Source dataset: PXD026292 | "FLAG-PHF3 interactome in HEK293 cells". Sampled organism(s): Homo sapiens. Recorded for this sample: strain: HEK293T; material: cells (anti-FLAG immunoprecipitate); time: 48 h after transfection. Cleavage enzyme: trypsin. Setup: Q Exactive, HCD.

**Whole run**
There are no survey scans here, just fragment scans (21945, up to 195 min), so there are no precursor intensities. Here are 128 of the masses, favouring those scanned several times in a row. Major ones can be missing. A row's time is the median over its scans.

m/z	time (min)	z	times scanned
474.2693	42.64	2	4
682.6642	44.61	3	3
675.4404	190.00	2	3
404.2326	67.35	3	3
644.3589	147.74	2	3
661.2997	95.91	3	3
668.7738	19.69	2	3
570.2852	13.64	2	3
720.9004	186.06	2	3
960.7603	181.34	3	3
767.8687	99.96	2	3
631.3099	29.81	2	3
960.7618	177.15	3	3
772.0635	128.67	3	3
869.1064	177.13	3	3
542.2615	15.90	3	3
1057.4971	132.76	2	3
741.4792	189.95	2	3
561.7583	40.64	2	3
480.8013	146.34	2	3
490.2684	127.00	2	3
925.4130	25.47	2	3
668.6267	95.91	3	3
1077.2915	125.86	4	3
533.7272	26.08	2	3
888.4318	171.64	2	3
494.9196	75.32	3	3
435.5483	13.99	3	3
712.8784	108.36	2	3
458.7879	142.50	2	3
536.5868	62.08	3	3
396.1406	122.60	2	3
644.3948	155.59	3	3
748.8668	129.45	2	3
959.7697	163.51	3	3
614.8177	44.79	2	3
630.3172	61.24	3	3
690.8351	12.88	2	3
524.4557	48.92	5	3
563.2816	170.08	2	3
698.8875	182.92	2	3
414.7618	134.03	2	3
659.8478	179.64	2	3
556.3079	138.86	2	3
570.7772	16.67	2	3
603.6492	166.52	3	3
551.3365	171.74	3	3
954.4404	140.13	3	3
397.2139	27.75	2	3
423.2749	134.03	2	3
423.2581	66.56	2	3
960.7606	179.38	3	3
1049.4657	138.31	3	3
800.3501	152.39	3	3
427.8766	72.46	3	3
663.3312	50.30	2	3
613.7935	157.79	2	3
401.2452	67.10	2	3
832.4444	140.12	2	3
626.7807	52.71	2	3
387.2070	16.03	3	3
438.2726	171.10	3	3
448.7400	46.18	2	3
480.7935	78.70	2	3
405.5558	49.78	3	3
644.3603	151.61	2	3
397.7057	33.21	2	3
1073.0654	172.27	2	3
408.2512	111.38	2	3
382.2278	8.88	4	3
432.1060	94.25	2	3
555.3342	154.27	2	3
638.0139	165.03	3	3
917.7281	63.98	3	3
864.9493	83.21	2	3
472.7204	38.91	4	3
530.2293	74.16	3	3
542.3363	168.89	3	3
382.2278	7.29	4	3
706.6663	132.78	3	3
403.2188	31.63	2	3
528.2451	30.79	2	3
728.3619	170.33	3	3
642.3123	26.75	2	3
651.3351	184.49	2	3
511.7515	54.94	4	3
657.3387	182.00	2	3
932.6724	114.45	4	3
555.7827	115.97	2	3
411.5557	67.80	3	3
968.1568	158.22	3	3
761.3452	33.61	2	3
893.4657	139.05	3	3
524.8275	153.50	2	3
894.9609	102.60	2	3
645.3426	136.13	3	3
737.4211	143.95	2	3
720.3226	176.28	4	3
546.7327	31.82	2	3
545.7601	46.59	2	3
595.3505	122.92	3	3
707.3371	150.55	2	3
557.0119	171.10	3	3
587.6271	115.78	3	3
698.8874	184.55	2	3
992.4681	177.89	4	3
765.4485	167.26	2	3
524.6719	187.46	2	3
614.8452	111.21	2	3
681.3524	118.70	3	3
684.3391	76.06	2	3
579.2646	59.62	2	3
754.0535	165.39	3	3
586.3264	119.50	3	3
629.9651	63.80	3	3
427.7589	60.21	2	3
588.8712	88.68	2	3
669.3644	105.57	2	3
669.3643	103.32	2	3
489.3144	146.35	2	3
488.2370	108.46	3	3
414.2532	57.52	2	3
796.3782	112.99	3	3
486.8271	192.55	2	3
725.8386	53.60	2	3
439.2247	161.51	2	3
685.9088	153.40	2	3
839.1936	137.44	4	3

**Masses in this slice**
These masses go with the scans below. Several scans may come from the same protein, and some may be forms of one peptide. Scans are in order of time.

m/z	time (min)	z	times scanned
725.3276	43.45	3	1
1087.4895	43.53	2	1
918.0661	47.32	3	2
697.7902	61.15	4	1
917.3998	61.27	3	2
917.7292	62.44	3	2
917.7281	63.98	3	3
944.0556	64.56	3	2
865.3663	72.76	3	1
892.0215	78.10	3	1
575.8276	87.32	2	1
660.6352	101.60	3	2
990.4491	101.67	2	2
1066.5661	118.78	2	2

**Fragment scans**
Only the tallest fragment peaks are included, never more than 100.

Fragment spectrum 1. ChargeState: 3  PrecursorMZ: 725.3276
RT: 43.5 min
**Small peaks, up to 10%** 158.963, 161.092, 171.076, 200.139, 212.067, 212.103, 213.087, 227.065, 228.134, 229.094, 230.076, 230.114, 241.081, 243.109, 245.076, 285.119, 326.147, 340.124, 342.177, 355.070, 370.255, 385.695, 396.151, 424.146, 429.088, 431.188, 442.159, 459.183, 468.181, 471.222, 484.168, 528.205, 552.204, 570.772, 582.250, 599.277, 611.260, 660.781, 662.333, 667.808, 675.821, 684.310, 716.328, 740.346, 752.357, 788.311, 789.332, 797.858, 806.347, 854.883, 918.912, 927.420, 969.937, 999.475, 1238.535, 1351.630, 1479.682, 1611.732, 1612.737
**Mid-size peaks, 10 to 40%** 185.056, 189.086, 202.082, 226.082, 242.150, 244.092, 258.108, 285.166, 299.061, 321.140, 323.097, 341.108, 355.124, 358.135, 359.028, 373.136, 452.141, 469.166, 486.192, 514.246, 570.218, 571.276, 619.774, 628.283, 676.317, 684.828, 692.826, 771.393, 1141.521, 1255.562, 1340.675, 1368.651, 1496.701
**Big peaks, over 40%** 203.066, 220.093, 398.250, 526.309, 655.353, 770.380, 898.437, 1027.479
Proposed sequence: RQLQEDQENNLQDNQTSN (confidence 99%)
Protein: PHD finger protein 3 (PHF3, Q92576)
Matched peaks:
TS-CO internal	161.09
TS-H2O internal	171.08
TS internal	189.09
NL-CO internal	200.14
y2-H2O	202.08
y2-NH3	203.07
QT-H2O internal	212.10
y2	220.09
ED-H2O internal	227.07
NL internal	228.13
NN internal	229.09
DN internal	230.08
QT internal	230.11
QL internal	242.15
NQ internal	243.11
DQ internal	244.09
ED internal	245.08
QE internal	258.11
b2	285.17
y3	321.14
ENN-H2O internal	340.12
NNL internal	342.18
QED-H2O internal	355.12
ENN internal	358.14
a3	370.26
QED internal	373.14
b6^2+	385.70
b3	398.25
y4-H2O	431.19
DNQT internal	459.18
ENNL internal	471.22
QENN internal	486.19
b8^2+	514.25
b4	526.31
b10-NH3^2+	619.77
b10^2+	628.28
b5	655.35
b11-H2O^2+	675.82
b11-NH3^2+	676.32
b11^2+	684.83
b12-NH3^2+	740.35
b6	770.38
y7-H2O	788.31
b13-NH3^2+	797.86
b14-NH3^2+	854.88
b7	898.44
b15-NH3^2+	918.91
b15^2+	927.42
b8	1027.48
b9	1141.52
b10-NH3	1238.54
b10	1255.56
b11-NH3	1351.63
b11	1368.65
b12-NH3	1479.68
b12	1496.70
b13	1611.73
b13 iso1	1612.74

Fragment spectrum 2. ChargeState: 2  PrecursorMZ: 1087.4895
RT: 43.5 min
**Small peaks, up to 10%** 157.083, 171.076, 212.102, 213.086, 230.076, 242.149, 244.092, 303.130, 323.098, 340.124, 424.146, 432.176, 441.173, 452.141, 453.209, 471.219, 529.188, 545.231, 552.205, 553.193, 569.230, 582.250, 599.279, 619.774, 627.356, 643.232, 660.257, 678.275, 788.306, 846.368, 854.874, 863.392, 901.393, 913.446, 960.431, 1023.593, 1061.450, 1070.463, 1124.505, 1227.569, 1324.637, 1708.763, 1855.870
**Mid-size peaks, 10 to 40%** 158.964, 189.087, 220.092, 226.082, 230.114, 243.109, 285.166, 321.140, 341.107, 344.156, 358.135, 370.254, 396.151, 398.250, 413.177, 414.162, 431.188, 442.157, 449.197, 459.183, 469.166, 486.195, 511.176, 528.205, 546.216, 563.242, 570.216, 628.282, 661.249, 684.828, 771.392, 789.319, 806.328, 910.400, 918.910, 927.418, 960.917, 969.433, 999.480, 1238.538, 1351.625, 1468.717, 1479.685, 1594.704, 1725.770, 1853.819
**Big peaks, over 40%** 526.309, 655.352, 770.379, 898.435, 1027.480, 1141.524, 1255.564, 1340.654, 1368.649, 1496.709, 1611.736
Same neutral mass as scan 1, in a different charge state and at about the same time. Shared peaks include that scan's b10^2+, b11, b11^2+, b12, b13, b15^2+, y2 and y3.
Proposed sequence: RQLQEDQENNLQDNQTSN (confidence 99%)
Protein: PHD finger protein 3 (PHF3, Q92576)
Matched peaks:
TS-H2O internal	171.08
TS internal	189.09
QT-H2O internal	212.10
y2	220.09
DN internal	230.08
QT internal	230.11
QL internal	242.15
NQ internal	243.11
DQ internal	244.09
b2	285.17
y3-H2O	303.13
y3	321.14
ENN-H2O internal	340.12
NQT internal	344.16
ENN internal	358.14
a3	370.25
b3	398.25
y4-H2O	431.19
y4-NH3	432.18
y4	449.20
DNQT internal	459.18
ENNL internal	471.22
QENN internal	486.20
b4	526.31
y5-H2O	545.23
y5-NH3	546.22
y5	563.24
b10-NH3^2+	619.77
a5	627.36
b10^2+	628.28
b5	655.35
y6-H2O	660.26
y6	678.28
b11^2+	684.83
b6	770.38
y7	806.33
b14-NH3^2+	854.87
b14^2+	863.39
b7	898.44
y8-H2O	901.39
b15-NH3^2+	918.91
b15^2+	927.42
b16-NH3^2+	969.43
a8	999.48
b8	1027.48
b9-NH3	1124.51
b9	1141.52
a10	1227.57
b10-NH3	1238.54
b10	1255.56
a11	1340.65
b11-NH3	1351.63
b11	1368.65
a12	1468.72
b12-NH3	1479.69
b12	1496.71
b13-NH3	1594.70
b13	1611.74
b14-NH3	1708.76
b14	1725.77
b15	1853.82

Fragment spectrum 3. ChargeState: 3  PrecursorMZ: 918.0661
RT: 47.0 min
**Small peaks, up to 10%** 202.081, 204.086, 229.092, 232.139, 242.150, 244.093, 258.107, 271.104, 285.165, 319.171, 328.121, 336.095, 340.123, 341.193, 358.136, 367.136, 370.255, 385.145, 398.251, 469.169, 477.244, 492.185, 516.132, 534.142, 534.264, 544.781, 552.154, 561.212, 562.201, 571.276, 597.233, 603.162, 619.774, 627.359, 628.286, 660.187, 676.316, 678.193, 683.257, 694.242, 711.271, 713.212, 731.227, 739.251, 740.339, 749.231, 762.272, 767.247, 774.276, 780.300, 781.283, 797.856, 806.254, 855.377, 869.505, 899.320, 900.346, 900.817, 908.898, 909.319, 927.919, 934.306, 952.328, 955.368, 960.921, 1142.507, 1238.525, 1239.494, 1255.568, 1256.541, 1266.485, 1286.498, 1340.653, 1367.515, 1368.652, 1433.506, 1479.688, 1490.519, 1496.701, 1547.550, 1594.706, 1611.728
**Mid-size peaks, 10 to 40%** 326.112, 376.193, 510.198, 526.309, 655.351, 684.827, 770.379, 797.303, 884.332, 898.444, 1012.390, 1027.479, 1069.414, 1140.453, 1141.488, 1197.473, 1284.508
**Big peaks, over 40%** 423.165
Relative to scan 2, this peptide measures about 578.21 Da heavier. Recurring here: scan 2's b7, b8, b10, b10^2+, b11, b11^2+, b12 and b13.
Proposed sequence: RQLQEDQENNLQDNQTSNSSPC[+47.9847]R (confidence 85%)
Protein: PHD finger protein 3 (PHF3, Q92576)
Matched peaks:
SN internal	202.08
NN internal	229.09
QL internal	242.15
DQ internal	244.09
QE internal	258.11
b2	285.17
b5-H2O^2+	319.17
y2	326.11
ENN-H2O internal	340.12
ENN internal	358.14
a3	370.26
b3	398.25
y3	423.17
y4-H2O	492.19
y4	510.20
b4	526.31
y5	597.23
b10-NH3^2+	619.77
a5	627.36
b10^2+	628.29
b5	655.35
b11-NH3^2+	676.32
b11^2+	684.83
y6-NH3	694.24
y6	711.27
b12-NH3^2+	740.34
b6	770.38
y7-H2O	780.30
y7-NH3	781.28
b13-NH3^2+	797.86
b7	898.44
b8	1027.48
b10-NH3	1238.53
b10	1255.57
a11	1340.65
y12-NH3	1367.52
b11	1368.65
b12-NH3	1479.69
b12	1496.70
b13-NH3	1594.71
b13	1611.73

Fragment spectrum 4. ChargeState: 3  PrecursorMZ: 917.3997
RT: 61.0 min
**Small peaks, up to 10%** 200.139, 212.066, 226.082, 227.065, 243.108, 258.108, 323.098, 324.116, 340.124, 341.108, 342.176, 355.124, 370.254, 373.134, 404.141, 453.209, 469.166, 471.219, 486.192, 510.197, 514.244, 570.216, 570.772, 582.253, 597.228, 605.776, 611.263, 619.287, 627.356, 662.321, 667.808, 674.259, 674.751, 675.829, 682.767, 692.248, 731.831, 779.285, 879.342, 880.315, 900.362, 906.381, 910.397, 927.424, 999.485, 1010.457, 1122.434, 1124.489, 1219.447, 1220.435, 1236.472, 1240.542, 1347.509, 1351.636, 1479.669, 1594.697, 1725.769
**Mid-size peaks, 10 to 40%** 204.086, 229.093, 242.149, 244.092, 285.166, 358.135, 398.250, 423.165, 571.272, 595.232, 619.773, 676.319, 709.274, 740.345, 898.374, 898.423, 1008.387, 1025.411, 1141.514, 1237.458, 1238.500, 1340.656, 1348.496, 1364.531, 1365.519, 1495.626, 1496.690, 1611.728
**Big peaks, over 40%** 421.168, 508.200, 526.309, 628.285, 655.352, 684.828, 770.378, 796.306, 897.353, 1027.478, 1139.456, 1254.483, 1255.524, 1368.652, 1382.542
Compared with scan 3, the neutral mass is about 2.00 Da lighter. Recurring here: that scan's b4, b5, b6, b8, b10^2+, b11, b11^2+ and b13. Shifted by that mass: scan 3's y2 to 324.12, y3 to 421.17, y4 to 508.20, y5 to 595.23, y6 to 709.27.
Proposed sequence: RQLQEDQENNLQDNQTSNSSPC[+45.9877]R (confidence 99%)
Protein: PHD finger protein 3 (PHF3, Q92576)
Matched peaks:
NN internal	229.09
QL internal	242.15
NQ internal	243.11
DQ internal	244.09
QE internal	258.11
b2	285.17
y2	324.12
ENN-H2O internal	340.12
NNL internal	342.18
QED-H2O internal	355.12
ENN internal	358.14
a3	370.25
QED internal	373.13
b3	398.25
y3-NH3	404.14
y3	421.17
ENNL internal	471.22
QENN internal	486.19
y4	508.20
b8^2+	514.24
b4	526.31
y5	595.23
b10-H2O^2+	619.29
b10-NH3^2+	619.77
a5	627.36
b10^2+	628.29
b5	655.35
b11-H2O^2+	675.83
b11-NH3^2+	676.32
y12-H2O^2+	682.77
b11^2+	684.83
y6-NH3	692.25
y6	709.27
b12-NH3^2+	740.35
b6	770.38
y7-NH3	779.29
y7	796.31
y8-H2O	879.34
y8	897.35
b15^2+	927.42
a8	999.49
y9-NH3	1008.39
b8-NH3	1010.46
y9	1025.41
b8	1027.48
y10-NH3	1122.43
b9-NH3	1124.49
y10	1139.46
b9	1141.51
y11-H2O	1236.47
y11-NH3	1237.46
y11	1254.48
a11	1340.66
y12-H2O	1364.53
y12-NH3	1365.52
b11	1368.65
y12	1382.54
b12-NH3	1479.67
y13	1495.63
b13-NH3	1594.70
b13	1611.73
b14	1725.77

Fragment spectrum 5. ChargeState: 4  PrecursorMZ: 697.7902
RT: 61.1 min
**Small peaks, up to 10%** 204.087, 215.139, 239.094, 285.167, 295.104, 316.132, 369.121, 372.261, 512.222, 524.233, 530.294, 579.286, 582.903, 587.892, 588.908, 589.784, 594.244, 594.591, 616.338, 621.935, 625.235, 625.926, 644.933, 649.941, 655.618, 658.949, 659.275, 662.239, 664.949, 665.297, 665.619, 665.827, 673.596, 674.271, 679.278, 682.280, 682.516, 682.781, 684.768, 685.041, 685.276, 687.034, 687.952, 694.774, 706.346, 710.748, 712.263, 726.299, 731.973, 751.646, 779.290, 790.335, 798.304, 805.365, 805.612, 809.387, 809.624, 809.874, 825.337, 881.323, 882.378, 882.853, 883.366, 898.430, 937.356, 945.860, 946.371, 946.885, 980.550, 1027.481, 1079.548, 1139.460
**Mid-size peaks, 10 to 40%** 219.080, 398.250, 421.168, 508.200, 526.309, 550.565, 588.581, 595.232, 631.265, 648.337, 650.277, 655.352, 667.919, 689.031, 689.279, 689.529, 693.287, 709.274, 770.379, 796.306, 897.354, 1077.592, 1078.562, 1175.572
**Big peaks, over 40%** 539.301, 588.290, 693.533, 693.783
Relative to scan 4, the neutral mass is about 37.95 Da heavier. Recurring here: scan 4's b8, y3, y4, y5, y6, y7, y8 and y10.
Proposed sequence: RQLQEDQENNLQDNQTSNSSPC[+45.9877]R plus a potassium ion in place of a proton (+37.956 Da), site not determined (confidence 90%)
Protein: PHD finger protein 3 (PHF3, Q92576)
Matched peaks:
b2	285.17
b3	398.25
y3	421.17
y4	508.20
b4	526.31
y5	595.23
b5	655.35
parent-H2O^4+	693.29
parent-NH3^4+	693.53
parent-NH3^4+ iso1	693.78
y6	709.27
y12^2+	710.75
b6	770.38
y7	796.31
b14^2+	882.38
y8	897.35
b7	898.43
y16^2+	945.86
b8	1027.48
y10	1139.46

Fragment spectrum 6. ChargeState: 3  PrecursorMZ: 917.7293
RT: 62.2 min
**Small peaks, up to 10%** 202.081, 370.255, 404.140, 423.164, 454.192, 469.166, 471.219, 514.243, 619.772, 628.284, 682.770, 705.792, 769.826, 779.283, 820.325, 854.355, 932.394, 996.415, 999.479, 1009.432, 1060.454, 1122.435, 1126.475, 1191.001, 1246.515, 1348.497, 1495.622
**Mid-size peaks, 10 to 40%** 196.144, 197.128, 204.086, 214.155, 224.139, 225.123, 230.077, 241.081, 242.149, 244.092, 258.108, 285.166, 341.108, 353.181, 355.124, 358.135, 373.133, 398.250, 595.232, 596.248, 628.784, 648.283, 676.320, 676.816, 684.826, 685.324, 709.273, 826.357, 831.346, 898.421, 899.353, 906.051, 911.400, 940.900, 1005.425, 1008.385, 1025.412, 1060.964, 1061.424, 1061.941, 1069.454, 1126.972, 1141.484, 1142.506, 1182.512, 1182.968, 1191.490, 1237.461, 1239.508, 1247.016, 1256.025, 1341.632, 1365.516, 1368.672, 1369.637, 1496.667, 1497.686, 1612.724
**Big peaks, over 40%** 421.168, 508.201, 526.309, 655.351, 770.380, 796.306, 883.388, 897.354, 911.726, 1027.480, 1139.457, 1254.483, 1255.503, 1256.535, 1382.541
Compared with scan 4, the neutral mass is about 0.99 Da heavier. Shared peaks include that scan's y6, y7, y8, y9, y10, y11, y12 and y13. Moved by the same mass, divided by the ion's charge: scan 4's b9 to 1142.51, b10^2+ to 628.78, b11 to 1369.64, b11^2+ to 685.32, b13 to 1612.72.
Proposed sequence: RQLQEDQEN[+0.9840]NLQDNQTSNSSPC[+45.9877]R (confidence 95%)
Protein: PHD finger protein 3 (PHF3, Q92576)
Matched peaks:
SN internal	202.08
QL-CO internal	214.16
N[+0.9840]N internal	230.08
QL internal	242.15
DQ internal	244.09
QE internal	258.11
b2	285.17
QED-H2O internal	355.12
QDN internal	358.14
a3	370.26
QED internal	373.13
b3	398.25
y3-NH3	404.14
y3	421.17
N[+0.9840]NLQ internal	471.22
y4	508.20
b8^2+	514.24
b4	526.31
y5	595.23
b10-H2O^2+	619.77
b10^2+	628.78
b5	655.35
b11-H2O^2+	676.32
b11-H2O^2+ iso1	676.82
y12-H2O^2+	682.77
b11^2+	685.32
y6	709.27
b6	770.38
y7-NH3	779.28
y7	796.31
y8	897.35
parent-H2O^3+	911.73
a8	999.48
y9-NH3	1008.39
y9	1025.41
b8	1027.48
y10-NH3	1122.44
y10	1139.46
b9	1142.51
y11-NH3	1237.46
y11	1254.48
a11	1341.63
y12-NH3	1365.52
b11	1369.64
y12	1382.54
y13	1495.62
b12	1497.69
b13	1612.72

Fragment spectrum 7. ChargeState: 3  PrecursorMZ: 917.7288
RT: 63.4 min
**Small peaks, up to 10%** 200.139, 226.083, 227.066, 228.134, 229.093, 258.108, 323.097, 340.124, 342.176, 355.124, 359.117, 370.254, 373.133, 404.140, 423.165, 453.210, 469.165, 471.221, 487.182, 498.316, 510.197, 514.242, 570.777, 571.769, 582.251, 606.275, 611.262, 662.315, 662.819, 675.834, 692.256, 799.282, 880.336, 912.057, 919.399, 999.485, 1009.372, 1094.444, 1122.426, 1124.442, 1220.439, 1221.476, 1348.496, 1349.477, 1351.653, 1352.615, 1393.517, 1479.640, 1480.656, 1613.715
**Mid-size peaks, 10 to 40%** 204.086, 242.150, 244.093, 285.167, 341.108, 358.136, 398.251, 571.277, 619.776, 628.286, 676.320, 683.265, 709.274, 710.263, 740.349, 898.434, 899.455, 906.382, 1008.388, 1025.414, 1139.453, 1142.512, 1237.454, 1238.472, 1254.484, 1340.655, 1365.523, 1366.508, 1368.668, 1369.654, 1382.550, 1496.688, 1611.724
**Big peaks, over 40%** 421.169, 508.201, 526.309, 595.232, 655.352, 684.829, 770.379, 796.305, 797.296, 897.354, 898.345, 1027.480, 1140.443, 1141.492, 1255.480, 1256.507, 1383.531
Same precursor as scan 6. A modification may sit on another residue here, which would move the fragments between the two sites. Recurring here: that scan's b8^2+, y3, y4, y5, y6, y7, y8 and y9.
Proposed sequence: RQLQEDQENNLQDN[+0.9840]QTSNSSPC[+45.9877]R (confidence 90%)
Protein: PHD finger protein 3 (PHF3, Q92576)
Matched peaks:
NL-CO internal	200.14
NL internal	228.13
NN internal	229.09
QL internal	242.15
DQ internal	244.09
QE internal	258.11
b2	285.17
ENN-H2O internal	340.12
NNL internal	342.18
QED-H2O internal	355.12
ENN internal	358.14
QDN[+0.9840] internal	359.12
a3	370.25
QED internal	373.13
b3	398.25
y3-NH3	404.14
y3	421.17
ENNL internal	471.22
DQEN internal	487.18
a4	498.32
y4	508.20
b8^2+	514.24
b4	526.31
y5	595.23
b10-NH3^2+	619.78
b10^2+	628.29
b5	655.35
b11-NH3^2+	676.32
y12-H2O^2+	683.27
b11^2+	684.83
y6	709.27
b12-NH3^2+	740.35
b6	770.38
y7	796.31
y8-NH3	880.34
y8	897.35
b7	898.43
parent-NH3^3+	912.06
b15-NH3^2+	919.40
a8	999.49
y9-NH3	1008.39
y9	1025.41
b8	1027.48
y10-H2O	1122.43
y10	1140.44
y11-H2O	1237.45
y12-H2O	1365.52
y12-NH3	1366.51
y12	1383.53
b13	1611.72

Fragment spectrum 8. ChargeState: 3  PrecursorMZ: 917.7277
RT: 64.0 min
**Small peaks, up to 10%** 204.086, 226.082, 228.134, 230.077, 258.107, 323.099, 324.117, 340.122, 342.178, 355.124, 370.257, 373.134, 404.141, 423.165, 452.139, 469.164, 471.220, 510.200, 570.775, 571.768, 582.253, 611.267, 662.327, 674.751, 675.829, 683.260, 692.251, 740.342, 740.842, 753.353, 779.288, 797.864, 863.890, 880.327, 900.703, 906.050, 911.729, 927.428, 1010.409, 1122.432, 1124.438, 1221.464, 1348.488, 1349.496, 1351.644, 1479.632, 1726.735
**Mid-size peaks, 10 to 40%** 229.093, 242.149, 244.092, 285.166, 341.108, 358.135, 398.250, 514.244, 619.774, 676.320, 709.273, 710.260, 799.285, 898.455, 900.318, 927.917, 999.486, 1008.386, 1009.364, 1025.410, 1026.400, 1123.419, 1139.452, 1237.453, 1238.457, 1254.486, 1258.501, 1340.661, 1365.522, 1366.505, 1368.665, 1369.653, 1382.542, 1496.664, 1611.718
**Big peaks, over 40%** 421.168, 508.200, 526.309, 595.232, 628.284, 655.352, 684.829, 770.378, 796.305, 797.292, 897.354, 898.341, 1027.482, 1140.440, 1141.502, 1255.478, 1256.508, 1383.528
Proposed sequence: RQLQEDQENNLQDNQTSN[+0.9840]SSPC[+45.9877]R (confidence 45%); else RQLQEDQENNLQDN[+0.9840]QTSNSSPC[+45.9877]R (confidence 40%); else RQLQEDQENNLQDNQ[+0.9840]TSNSSPC[+45.9877]R (confidence 10%)
Protein: PHD finger protein 3 (PHF3, Q92576)
Matched peaks, taking the likeliest candidate:
NL internal	228.13
NN internal	229.09
DN internal	230.08
QL internal	242.15
DQ internal	244.09
QE internal	258.11
b2	285.17
y2	324.12
ENN-H2O internal	340.12
NNL internal	342.18
QED-H2O internal	355.12
ENN internal	358.14
a3	370.26
QED internal	373.13
b3	398.25
y3-NH3	404.14
y3	421.17
ENNL internal	471.22
y4	508.20
b8^2+	514.24
b4	526.31
y5	595.23
b10-NH3^2+	619.77
b10^2+	628.28
b5	655.35
b11-H2O^2+	675.83
b11-NH3^2+	676.32
y12-H2O^2+	683.26
b11^2+	684.83
y6-H2O	692.25
y6	710.26
b12-NH3^2+	740.34
b12-NH3^2+ iso1	740.84
b6-NH3	753.35
b6	770.38
y7-H2O	779.29
y7	797.29
b13-NH3^2+	797.86
y8-H2O	880.33
y8	898.34
parent-H2O^3+	911.73
b15^2+	927.43
a8	999.49
y9-H2O	1008.39
y9-NH3	1009.36
y9	1026.40
b8	1027.48
y10-H2O	1122.43
y10-NH3	1123.42
y10	1140.44
y11-H2O	1237.45
y11	1255.48
a11	1340.66
y12-H2O	1365.52
y12-NH3	1366.51
b11	1368.67
y12	1383.53
b13	1611.72

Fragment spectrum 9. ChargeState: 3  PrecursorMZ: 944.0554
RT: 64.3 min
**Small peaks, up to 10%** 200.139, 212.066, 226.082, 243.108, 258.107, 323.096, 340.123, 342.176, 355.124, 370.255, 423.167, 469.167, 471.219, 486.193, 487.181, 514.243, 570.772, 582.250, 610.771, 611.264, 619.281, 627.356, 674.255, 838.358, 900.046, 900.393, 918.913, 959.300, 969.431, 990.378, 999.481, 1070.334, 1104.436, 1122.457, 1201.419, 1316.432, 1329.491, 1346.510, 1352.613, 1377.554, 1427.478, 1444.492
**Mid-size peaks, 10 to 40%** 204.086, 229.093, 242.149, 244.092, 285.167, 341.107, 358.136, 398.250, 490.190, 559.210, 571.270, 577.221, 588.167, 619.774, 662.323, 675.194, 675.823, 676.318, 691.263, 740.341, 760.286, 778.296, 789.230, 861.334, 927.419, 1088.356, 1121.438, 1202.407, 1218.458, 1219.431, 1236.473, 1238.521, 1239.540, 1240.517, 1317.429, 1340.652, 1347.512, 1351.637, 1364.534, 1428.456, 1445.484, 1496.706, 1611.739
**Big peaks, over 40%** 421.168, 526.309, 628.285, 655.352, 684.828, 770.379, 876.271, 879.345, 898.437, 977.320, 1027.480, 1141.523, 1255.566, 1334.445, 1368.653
Against scan 4, the neutral mass is about 79.97 Da heavier. The peaks in common include scan 4's b8^2+, b9, b10^2+, b11, b11^2+, b13, b15^2+ and y3. Shifted by that mass: that scan's y4 to 588.17, y5 to 675.19, y7 to 876.27, y8 to 977.32, y10 to 1219.43.
Proposed sequence: RQLQEDQENNLQDNQTSNSS[+79.9663]PC[+45.9877]R (confidence 99%)
Protein: PHD finger protein 3 (PHF3, Q92576)
Matched peaks:
NN internal	229.09
QL internal	242.15
NQ internal	243.11
DQ internal	244.09
QE internal	258.11
b2	285.17
ENN-H2O internal	340.12
NNL internal	342.18
ENN internal	358.14
a3	370.26
b3	398.25
y3	421.17
ENNL internal	471.22
QENN internal	486.19
DQEN internal	487.18
y4-H3PO4	490.19
b8^2+	514.24
b4	526.31
b9^2+	571.27
y5-H3PO4	577.22
y4	588.17
b10-H2O^2+	619.28
b10-NH3^2+	619.77
a5	627.36
b10^2+	628.29
b5	655.35
y5	675.19
b11-H2O^2+	675.82
b11-NH3^2+	676.32
b11^2+	684.83
y6-H3PO4	691.26
b12-NH3^2+	740.34
b6	770.38
y7-H3PO4	778.30
y7	876.27
y8-H3PO4	879.35
b7	898.44
b15-NH3^2+	918.91
b15^2+	927.42
b16-NH3^2+	969.43
y8	977.32
a8	999.48
b8	1027.48
y9-NH3	1088.36
y10-H3PO4	1121.44
b9	1141.52
y10-H2O	1201.42
y10	1219.43
y11-H3PO4	1236.47
b10	1255.57
y11-H2O	1316.43
y11-NH3	1317.43
y11	1334.45
a11	1340.65
y12-H3PO4	1364.53
b11	1368.65
y12-H2O	1444.49
y12-NH3	1445.48
b12	1496.71
b13	1611.74

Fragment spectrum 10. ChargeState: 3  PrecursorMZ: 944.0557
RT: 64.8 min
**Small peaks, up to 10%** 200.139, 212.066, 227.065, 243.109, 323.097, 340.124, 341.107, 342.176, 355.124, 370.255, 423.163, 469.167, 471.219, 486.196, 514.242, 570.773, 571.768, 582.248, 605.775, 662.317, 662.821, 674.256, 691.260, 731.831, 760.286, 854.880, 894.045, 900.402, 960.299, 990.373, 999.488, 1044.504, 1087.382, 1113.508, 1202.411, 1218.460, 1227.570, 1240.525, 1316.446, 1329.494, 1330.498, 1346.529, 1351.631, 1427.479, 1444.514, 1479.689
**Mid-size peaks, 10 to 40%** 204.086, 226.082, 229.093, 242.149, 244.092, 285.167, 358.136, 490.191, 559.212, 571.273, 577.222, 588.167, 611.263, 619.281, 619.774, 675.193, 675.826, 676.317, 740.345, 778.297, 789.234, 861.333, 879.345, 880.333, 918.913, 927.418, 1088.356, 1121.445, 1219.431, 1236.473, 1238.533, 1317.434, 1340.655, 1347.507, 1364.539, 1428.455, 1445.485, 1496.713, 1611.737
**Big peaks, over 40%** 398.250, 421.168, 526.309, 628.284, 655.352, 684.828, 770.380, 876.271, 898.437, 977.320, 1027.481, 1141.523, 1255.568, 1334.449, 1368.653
Same precursor as scan 9. Shared peaks include scan 9's b15^2+, y3, y4, y5, y7, y8, y10 and y11.
Proposed sequence: RQLQEDQENNLQDNQTSNSS[+79.9663]PC[+45.9877]R (confidence 99%)
Protein: PHD finger protein 3 (PHF3, Q92576)
Matched peaks:
NN internal	229.09
QL internal	242.15
NQ internal	243.11
DQ internal	244.09
b2	285.17
ENN-H2O internal	340.12
NNL internal	342.18
ENN internal	358.14
a3	370.26
b3	398.25
y3	421.17
ENNL internal	471.22
QENN internal	486.20
y4-H3PO4	490.19
b8^2+	514.24
b4	526.31
y5-H3PO4	577.22
y4	588.17
b10-H2O^2+	619.28
b10-NH3^2+	619.77
b10^2+	628.28
b5	655.35
y5	675.19
b11-H2O^2+	675.83
b11-NH3^2+	676.32
b11^2+	684.83
y6-H3PO4	691.26
b12-NH3^2+	740.35
b6	770.38
y7-H3PO4	778.30
y6	789.23
b14-NH3^2+	854.88
y7	876.27
y8-H3PO4	879.35
b7	898.44
b15-NH3^2+	918.91
b15^2+	927.42
y8-NH3	960.30
y8	977.32
a8	999.49
b8	1027.48
y9-NH3	1088.36
y10-H3PO4	1121.45
b9	1141.52
y10	1219.43
a10	1227.57
y11-H3PO4	1236.47
b10-NH3	1238.53
b10	1255.57
y11-H2O	1316.45
y11-NH3	1317.43
y11	1334.45
a11	1340.66
b11-NH3	1351.63
y12-H3PO4	1364.54
b11	1368.65
y12-NH3	1445.49
b12-NH3	1479.69
b12	1496.71
b13	1611.74

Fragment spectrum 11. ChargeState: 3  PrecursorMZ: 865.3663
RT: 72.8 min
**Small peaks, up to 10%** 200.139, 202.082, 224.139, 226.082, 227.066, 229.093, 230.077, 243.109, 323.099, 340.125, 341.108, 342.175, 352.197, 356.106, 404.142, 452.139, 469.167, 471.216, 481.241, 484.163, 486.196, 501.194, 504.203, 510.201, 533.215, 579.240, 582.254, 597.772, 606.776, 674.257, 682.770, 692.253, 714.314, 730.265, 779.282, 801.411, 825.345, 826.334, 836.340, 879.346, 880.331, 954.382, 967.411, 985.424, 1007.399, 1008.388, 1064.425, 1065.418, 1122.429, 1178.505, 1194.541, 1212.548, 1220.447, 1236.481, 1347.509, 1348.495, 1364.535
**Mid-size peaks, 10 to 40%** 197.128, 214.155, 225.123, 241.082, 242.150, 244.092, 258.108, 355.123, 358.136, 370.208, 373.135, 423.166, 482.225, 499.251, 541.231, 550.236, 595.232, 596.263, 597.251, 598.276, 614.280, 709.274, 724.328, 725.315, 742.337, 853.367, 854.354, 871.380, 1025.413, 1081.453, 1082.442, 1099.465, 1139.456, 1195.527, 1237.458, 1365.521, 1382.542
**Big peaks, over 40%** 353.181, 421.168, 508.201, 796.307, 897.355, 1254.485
Relative to scan 4, the neutral mass is about 156.10 Da lighter. Recurring here: scan 4's y5, y6, y7, y8, y9, y10, y11 and y12. Shifted by that mass: that scan's b3 to 242.15 (b2 here), b4 to 370.21 (b3 here), b5 to 499.25 (b4 here), b6 to 614.28 (b5 here), b8 to 871.38 (b7 here).
Proposed sequence: QLQEDQENNLQDNQTSNSSPC[+45.9877]R (confidence 99%)
Protein: PHD finger protein 3 (PHF3, Q92576)
Matched peaks:
SN internal	202.08
a2	214.16
b2-H2O	224.14
b2-NH3	225.12
NN internal	229.09
DN internal	230.08
b2	242.15
NQ internal	243.11
DQ internal	244.09
QE internal	258.11
ENN-H2O internal	340.13
NNL internal	342.18
b3-H2O	352.20
b3-NH3	353.18
QED-H2O internal	355.12
ENN internal	358.14
b3	370.21
QED internal	373.14
y3-NH3	404.14
y3	421.17
ENNL internal	471.22
b4-H2O	481.24
b4-NH3	482.23
QENN internal	486.20
b4	499.25
QEDQ internal	501.19
y9-H2O^2+	504.20
y4	508.20
y5	595.23
b5-H2O	596.26
b5-NH3	597.25
b5	614.28
y12-H2O^2+	682.77
y6-NH3	692.25
y6	709.27
b6-H2O	724.33
b6-NH3	725.32
b6	742.34
y7-NH3	779.28
y7	796.31
b7-H2O	853.37
b7-NH3	854.35
b7	871.38
y8-H2O	879.35
y8-NH3	880.33
y8	897.36
b8-H2O	967.41
b8	985.42
y9-H2O	1007.40
y9-NH3	1008.39
y9	1025.41
b9-H2O	1081.45
b9-NH3	1082.44
b9	1099.47
y10-NH3	1122.43
y10	1139.46
b10-H2O	1194.54
b10-NH3	1195.53
b10	1212.55
y11-H2O	1236.48
y11-NH3	1237.46
y11	1254.49
y12-H2O	1364.54
y12-NH3	1365.52
y12	1382.54

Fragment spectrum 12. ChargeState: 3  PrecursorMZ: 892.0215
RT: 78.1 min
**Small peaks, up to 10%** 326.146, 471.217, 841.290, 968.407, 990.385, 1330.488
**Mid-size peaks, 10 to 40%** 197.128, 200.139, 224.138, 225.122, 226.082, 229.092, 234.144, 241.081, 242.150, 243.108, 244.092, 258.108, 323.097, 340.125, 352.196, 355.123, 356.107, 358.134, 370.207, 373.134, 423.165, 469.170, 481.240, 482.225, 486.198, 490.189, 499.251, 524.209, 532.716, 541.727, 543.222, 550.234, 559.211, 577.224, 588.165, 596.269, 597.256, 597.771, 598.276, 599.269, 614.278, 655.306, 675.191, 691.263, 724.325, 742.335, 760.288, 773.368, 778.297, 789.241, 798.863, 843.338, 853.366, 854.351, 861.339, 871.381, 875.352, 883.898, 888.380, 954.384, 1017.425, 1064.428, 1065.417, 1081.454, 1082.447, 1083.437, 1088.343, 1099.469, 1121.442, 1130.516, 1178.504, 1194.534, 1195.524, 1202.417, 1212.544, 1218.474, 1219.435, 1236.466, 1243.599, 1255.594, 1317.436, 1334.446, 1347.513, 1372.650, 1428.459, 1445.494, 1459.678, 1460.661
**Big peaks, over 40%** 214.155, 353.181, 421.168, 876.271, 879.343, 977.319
Relative to scan 11, this peptide measures about 79.97 Da heavier. The peaks in common include that scan's b3, b4, b5, b6, b7, b9, b10 and y3. Shifted by that mass: scan 11's y4 to 588.17, y5 to 675.19, y6 to 789.24, y7 to 876.27, y8 to 977.32.
Proposed sequence: QLQEDQENNLQDNQTSNSS[+79.9663]PC[+45.9877]R (confidence 99%)
Protein: PHD finger protein 3 (PHF3, Q92576)
Matched peaks:
a2	214.16
b2-H2O	224.14
b2-NH3	225.12
NN internal	229.09
b2	242.15
NQ internal	243.11
DQ internal	244.09
QE internal	258.11
ENN-H2O internal	340.13
b3-H2O	352.20
b3-NH3	353.18
QED-H2O internal	355.12
ENN internal	358.13
b3	370.21
QED internal	373.13
y3	421.17
ENNL internal	471.22
b4-H2O	481.24
b4-NH3	482.23
y4-H3PO4	490.19
b4	499.25
y5-H3PO4	577.22
y4	588.17
b5-H2O	596.27
b5-NH3	597.26
b5	614.28
y5	675.19
y6-H3PO4	691.26
b6-H2O	724.33
b6	742.34
y7-H3PO4	778.30
y6	789.24
b7-H2O	853.37
b7-NH3	854.35
b7	871.38
y7	876.27
y8-H3PO4	879.34
y8	977.32
b9-H2O	1081.45
y9-NH3	1088.34
b9	1099.47
y10-H3PO4	1121.44
b10-H2O	1194.53
b10-NH3	1195.52
b10	1212.54
y11-H3PO4	1236.47
y11	1334.45

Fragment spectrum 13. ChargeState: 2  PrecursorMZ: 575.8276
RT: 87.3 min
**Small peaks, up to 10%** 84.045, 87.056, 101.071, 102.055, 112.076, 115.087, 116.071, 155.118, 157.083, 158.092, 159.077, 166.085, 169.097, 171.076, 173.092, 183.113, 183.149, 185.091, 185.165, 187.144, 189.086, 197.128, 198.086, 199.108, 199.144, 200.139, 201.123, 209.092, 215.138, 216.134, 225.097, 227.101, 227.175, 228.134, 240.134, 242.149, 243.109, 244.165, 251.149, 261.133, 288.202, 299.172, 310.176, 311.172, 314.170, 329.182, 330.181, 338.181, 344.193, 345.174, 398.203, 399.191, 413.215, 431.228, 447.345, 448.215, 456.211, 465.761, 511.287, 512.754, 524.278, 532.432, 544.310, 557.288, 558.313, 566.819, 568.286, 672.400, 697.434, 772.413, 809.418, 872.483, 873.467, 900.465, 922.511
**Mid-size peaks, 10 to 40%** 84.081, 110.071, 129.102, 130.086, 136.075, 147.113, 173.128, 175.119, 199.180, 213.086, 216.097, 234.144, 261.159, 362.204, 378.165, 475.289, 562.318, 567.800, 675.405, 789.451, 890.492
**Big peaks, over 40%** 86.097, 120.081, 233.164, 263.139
Proposed sequence: FLTNLSIQSK (confidence 99%)
Protein: PHD finger protein 3 (PHF3, Q92576)
Matched peaks:
immonium Q-NH3	84.05
immonium K-NH3	84.08
immonium L/I	86.10
immonium N	87.06
immonium Q	101.07
immonium F	120.08
y1-H2O	129.10
y1-NH3	130.09
y1	147.11
LS-CO internal	173.13
LS-H2O internal	183.11
LT-CO internal	187.14
LT-H2O internal	197.13
TN-H2O internal	198.09
NL-CO internal	200.14
LS internal	201.12
LT internal	215.14
TN internal	216.10
y2-H2O	216.13
NL internal	228.13
a2	233.16
y2	234.14
IQ internal	242.15
b2	261.16
LTN-H2O internal	311.17
LTN internal	329.18
b3-H2O	344.19
y3-NH3	345.17
b3	362.20
y4	475.29
y5-H2O	544.31
y5	562.32
parent-H2O^2+	566.82
y6	675.41
b7-NH3	772.41
b7	789.45
y8-H2O	872.48
y8-NH3	873.47
y8	890.49

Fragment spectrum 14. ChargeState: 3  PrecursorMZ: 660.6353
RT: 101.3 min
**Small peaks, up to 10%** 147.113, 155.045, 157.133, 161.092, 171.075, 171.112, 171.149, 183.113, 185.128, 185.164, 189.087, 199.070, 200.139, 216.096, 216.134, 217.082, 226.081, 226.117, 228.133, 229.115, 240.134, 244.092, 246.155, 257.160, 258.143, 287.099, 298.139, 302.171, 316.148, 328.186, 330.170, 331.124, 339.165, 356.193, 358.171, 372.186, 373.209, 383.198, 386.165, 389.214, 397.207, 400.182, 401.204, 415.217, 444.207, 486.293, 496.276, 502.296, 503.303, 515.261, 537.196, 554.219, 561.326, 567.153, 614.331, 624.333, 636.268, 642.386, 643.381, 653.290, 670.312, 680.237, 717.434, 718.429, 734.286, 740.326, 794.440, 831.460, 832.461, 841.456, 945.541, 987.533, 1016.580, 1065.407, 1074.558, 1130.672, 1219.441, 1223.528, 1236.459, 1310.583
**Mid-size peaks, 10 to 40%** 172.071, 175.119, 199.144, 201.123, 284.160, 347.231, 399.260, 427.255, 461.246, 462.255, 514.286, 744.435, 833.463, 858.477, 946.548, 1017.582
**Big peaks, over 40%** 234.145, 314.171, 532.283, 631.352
Proposed sequence: GNIDGNVSC[+45.9877]SENLVANTAR (confidence 99%)
Protein: PHD finger protein 3 (PHF3, Q92576)
Matched peaks:
b2-NH3	155.05
b2	172.07
y1	175.12
y2	246.16
a3	257.16
DGN internal	287.10
SEN internal	331.12
GNVS internal	358.17
a4	372.19
DGNV internal	386.17
b4	400.18
SENL internal	444.21
y4	461.25
y5-NH3	515.26
y5	532.28
b6-NH3	554.22
y6-NH3	614.33
y6	631.35
b7-NH3	653.29
b7	670.31
b8-NH3	740.33
y7	744.44
y8-NH3	841.46
y8	858.48
y10	1074.56
b12-NH3	1219.44
b12	1236.46
y12	1310.58

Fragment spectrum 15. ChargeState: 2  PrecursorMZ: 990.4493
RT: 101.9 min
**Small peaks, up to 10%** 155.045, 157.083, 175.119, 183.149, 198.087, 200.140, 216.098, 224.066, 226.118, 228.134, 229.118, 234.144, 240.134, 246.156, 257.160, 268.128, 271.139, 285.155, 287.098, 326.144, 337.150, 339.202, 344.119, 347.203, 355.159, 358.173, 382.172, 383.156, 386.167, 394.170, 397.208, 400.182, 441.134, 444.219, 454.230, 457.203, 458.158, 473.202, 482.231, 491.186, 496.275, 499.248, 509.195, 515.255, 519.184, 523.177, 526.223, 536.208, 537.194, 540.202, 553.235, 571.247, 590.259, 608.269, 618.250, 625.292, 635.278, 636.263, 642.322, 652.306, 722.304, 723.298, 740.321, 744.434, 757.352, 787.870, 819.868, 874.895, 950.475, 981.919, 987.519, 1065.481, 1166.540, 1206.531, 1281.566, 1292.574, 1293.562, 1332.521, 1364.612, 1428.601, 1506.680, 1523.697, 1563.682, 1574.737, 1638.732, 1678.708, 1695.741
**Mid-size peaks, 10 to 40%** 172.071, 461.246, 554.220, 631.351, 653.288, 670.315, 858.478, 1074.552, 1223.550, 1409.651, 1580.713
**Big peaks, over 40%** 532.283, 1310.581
Same neutral mass as scan 14, at another charge. Shared peaks include scan 14's y2, y4, y5, y6, y7, y8, y10 and y12.
Proposed sequence: GNIDGNVSC[+45.9877]SENLVANTAR (confidence 99%)
Protein: PHD finger protein 3 (PHF3, Q92576)
Matched peaks:
b2-NH3	155.05
b2	172.07
y1	175.12
NT-H2O internal	198.09
NI-CO internal	200.14
NT internal	216.10
NI internal	228.13
ID internal	229.12
y2	246.16
a3	257.16
b3-NH3	268.13
GNV internal	271.14
b3	285.16
DGN internal	287.10
y3	347.20
GNVS internal	358.17
b4-H2O	382.17
b4-NH3	383.16
DGNV internal	386.17
b4	400.18
y4-NH3	444.22
b5	457.20
y4	461.25
y5-NH3	515.26
y5	532.28
b6-H2O	553.24
b6-NH3	554.22
b6	571.25
y6	631.35
a7	642.32
b7-H2O	652.31
b7-NH3	653.29
b7	670.32
b8-NH3	740.32
y7	744.43
b8	757.35
y8	858.48
y9	987.52
y10	1074.55
y11-NH3	1206.53
y11	1223.55
y12-H2O	1292.57
y12-NH3	1293.56
y12	1310.58
b13-NH3	1332.52
y13	1409.65
y14	1523.70
y15-NH3	1563.68
y15	1580.71
y16-NH3	1678.71
y16	1695.74

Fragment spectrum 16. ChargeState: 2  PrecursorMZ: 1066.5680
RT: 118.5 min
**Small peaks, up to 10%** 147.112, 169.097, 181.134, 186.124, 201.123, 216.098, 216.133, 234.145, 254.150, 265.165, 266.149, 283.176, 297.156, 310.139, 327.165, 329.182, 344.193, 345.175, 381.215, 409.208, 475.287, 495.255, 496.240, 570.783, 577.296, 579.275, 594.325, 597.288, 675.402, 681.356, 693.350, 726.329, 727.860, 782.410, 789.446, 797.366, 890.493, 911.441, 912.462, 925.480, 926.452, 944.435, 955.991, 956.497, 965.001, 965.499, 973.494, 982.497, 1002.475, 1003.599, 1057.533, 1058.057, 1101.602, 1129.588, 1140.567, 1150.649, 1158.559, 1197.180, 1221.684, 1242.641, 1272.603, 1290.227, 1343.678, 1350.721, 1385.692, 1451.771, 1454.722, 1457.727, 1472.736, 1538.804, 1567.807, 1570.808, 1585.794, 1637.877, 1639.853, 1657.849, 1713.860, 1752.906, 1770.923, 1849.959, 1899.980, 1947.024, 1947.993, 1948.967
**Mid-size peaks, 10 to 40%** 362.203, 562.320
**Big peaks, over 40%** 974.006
Relative to scan 13, this peptide measures about 981.48 Da heavier. Recurring here: that scan's y1, y2, y4, y5, y6 and y8. Shifted by that mass: that scan's b2 to 1242.64 (b12 here), b3 to 1343.68 (b13 here), b7 to 1770.92 (b17 here).
Proposed sequence: GKPPDVSTEAFLTNLSIQSK (confidence 99%)
Protein: PHD finger protein 3 (PHF3, Q92576)
Matched peaks:
y1	147.11
b2-NH3	169.10
b2	186.12
LS internal	201.12
TN internal	216.10
y2-H2O	216.13
y2	234.15
b3-H2O	265.17
b3-NH3	266.15
b3	283.18
PPD internal	310.14
LTN internal	329.18
y3-H2O	344.19
y3-NH3	345.18
y3	362.20
PPDV internal	409.21
y4	475.29
b5	495.26
PPDVS internal	496.24
y5	562.32
b6-NH3	577.30
b6	594.33
PPDVST internal	597.29
y6	675.40
b7	681.36
b8	782.41
y7	789.45
y8	890.49
b9	911.44
y17^2+	925.48
y18-H2O^2+	965.00
y18-NH3^2+	965.50
y18^2+	974.01
parent-NH3^2+	1058.06
y10	1150.65
y11	1221.68
b12	1242.64
b13	1343.68
y12	1350.72
y13	1451.77
b14	1457.73
y14	1538.80
b15	1570.81
y15	1637.88
b16	1657.85
y16	1752.91
b17	1770.92
y17	1849.96

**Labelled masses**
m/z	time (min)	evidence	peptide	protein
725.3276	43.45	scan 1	RQLQEDQENNLQDNQTSN	PHF3
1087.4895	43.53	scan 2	RQLQEDQENNLQDNQTSN	PHF3
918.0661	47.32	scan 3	RQLQEDQENNLQDNQTSNSSPC[+47.9847]R	PHF3
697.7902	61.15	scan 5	RQLQEDQENNLQDNQTSNSSPC[+45.9877]R plus a potassium ion in place of a proton (+37.956 Da), site not determined	PHF3
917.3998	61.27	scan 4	RQLQEDQENNLQDNQTSNSSPC[+45.9877]R	PHF3
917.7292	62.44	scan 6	RQLQEDQEN[+0.9840]NLQDNQTSNSSPC[+45.9877]R	PHF3
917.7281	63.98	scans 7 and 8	RQLQEDQENNLQDN[+0.9840]QTSNSSPC[+45.9877]R	PHF3
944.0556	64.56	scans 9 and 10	RQLQEDQENNLQDNQTSNSS[+79.9663]PC[+45.9877]R	PHF3
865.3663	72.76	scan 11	QLQEDQENNLQDNQTSNSSPC[+45.9877]R	PHF3
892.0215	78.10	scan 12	QLQEDQENNLQDNQTSNSS[+79.9663]PC[+45.9877]R	PHF3
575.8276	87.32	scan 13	FLTNLSIQSK	PHF3
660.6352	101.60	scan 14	GNIDGNVSC[+45.9877]SENLVANTAR	PHF3
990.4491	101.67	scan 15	GNIDGNVSC[+45.9877]SENLVANTAR	PHF3
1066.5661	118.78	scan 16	GKPPDVSTEAFLTNLSIQSK	PHF3

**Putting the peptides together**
- Scans 1, 2, 3, 4, 5, 6, 7, 8, 9, 10, 11, 12, 13, 14, 15 and 16: 6 peptides of PHD finger protein 3 (PHF3, Q92576). These scans cover residues 1562-1581, 1595-1617 and 1623-1641 of its 2039 residues.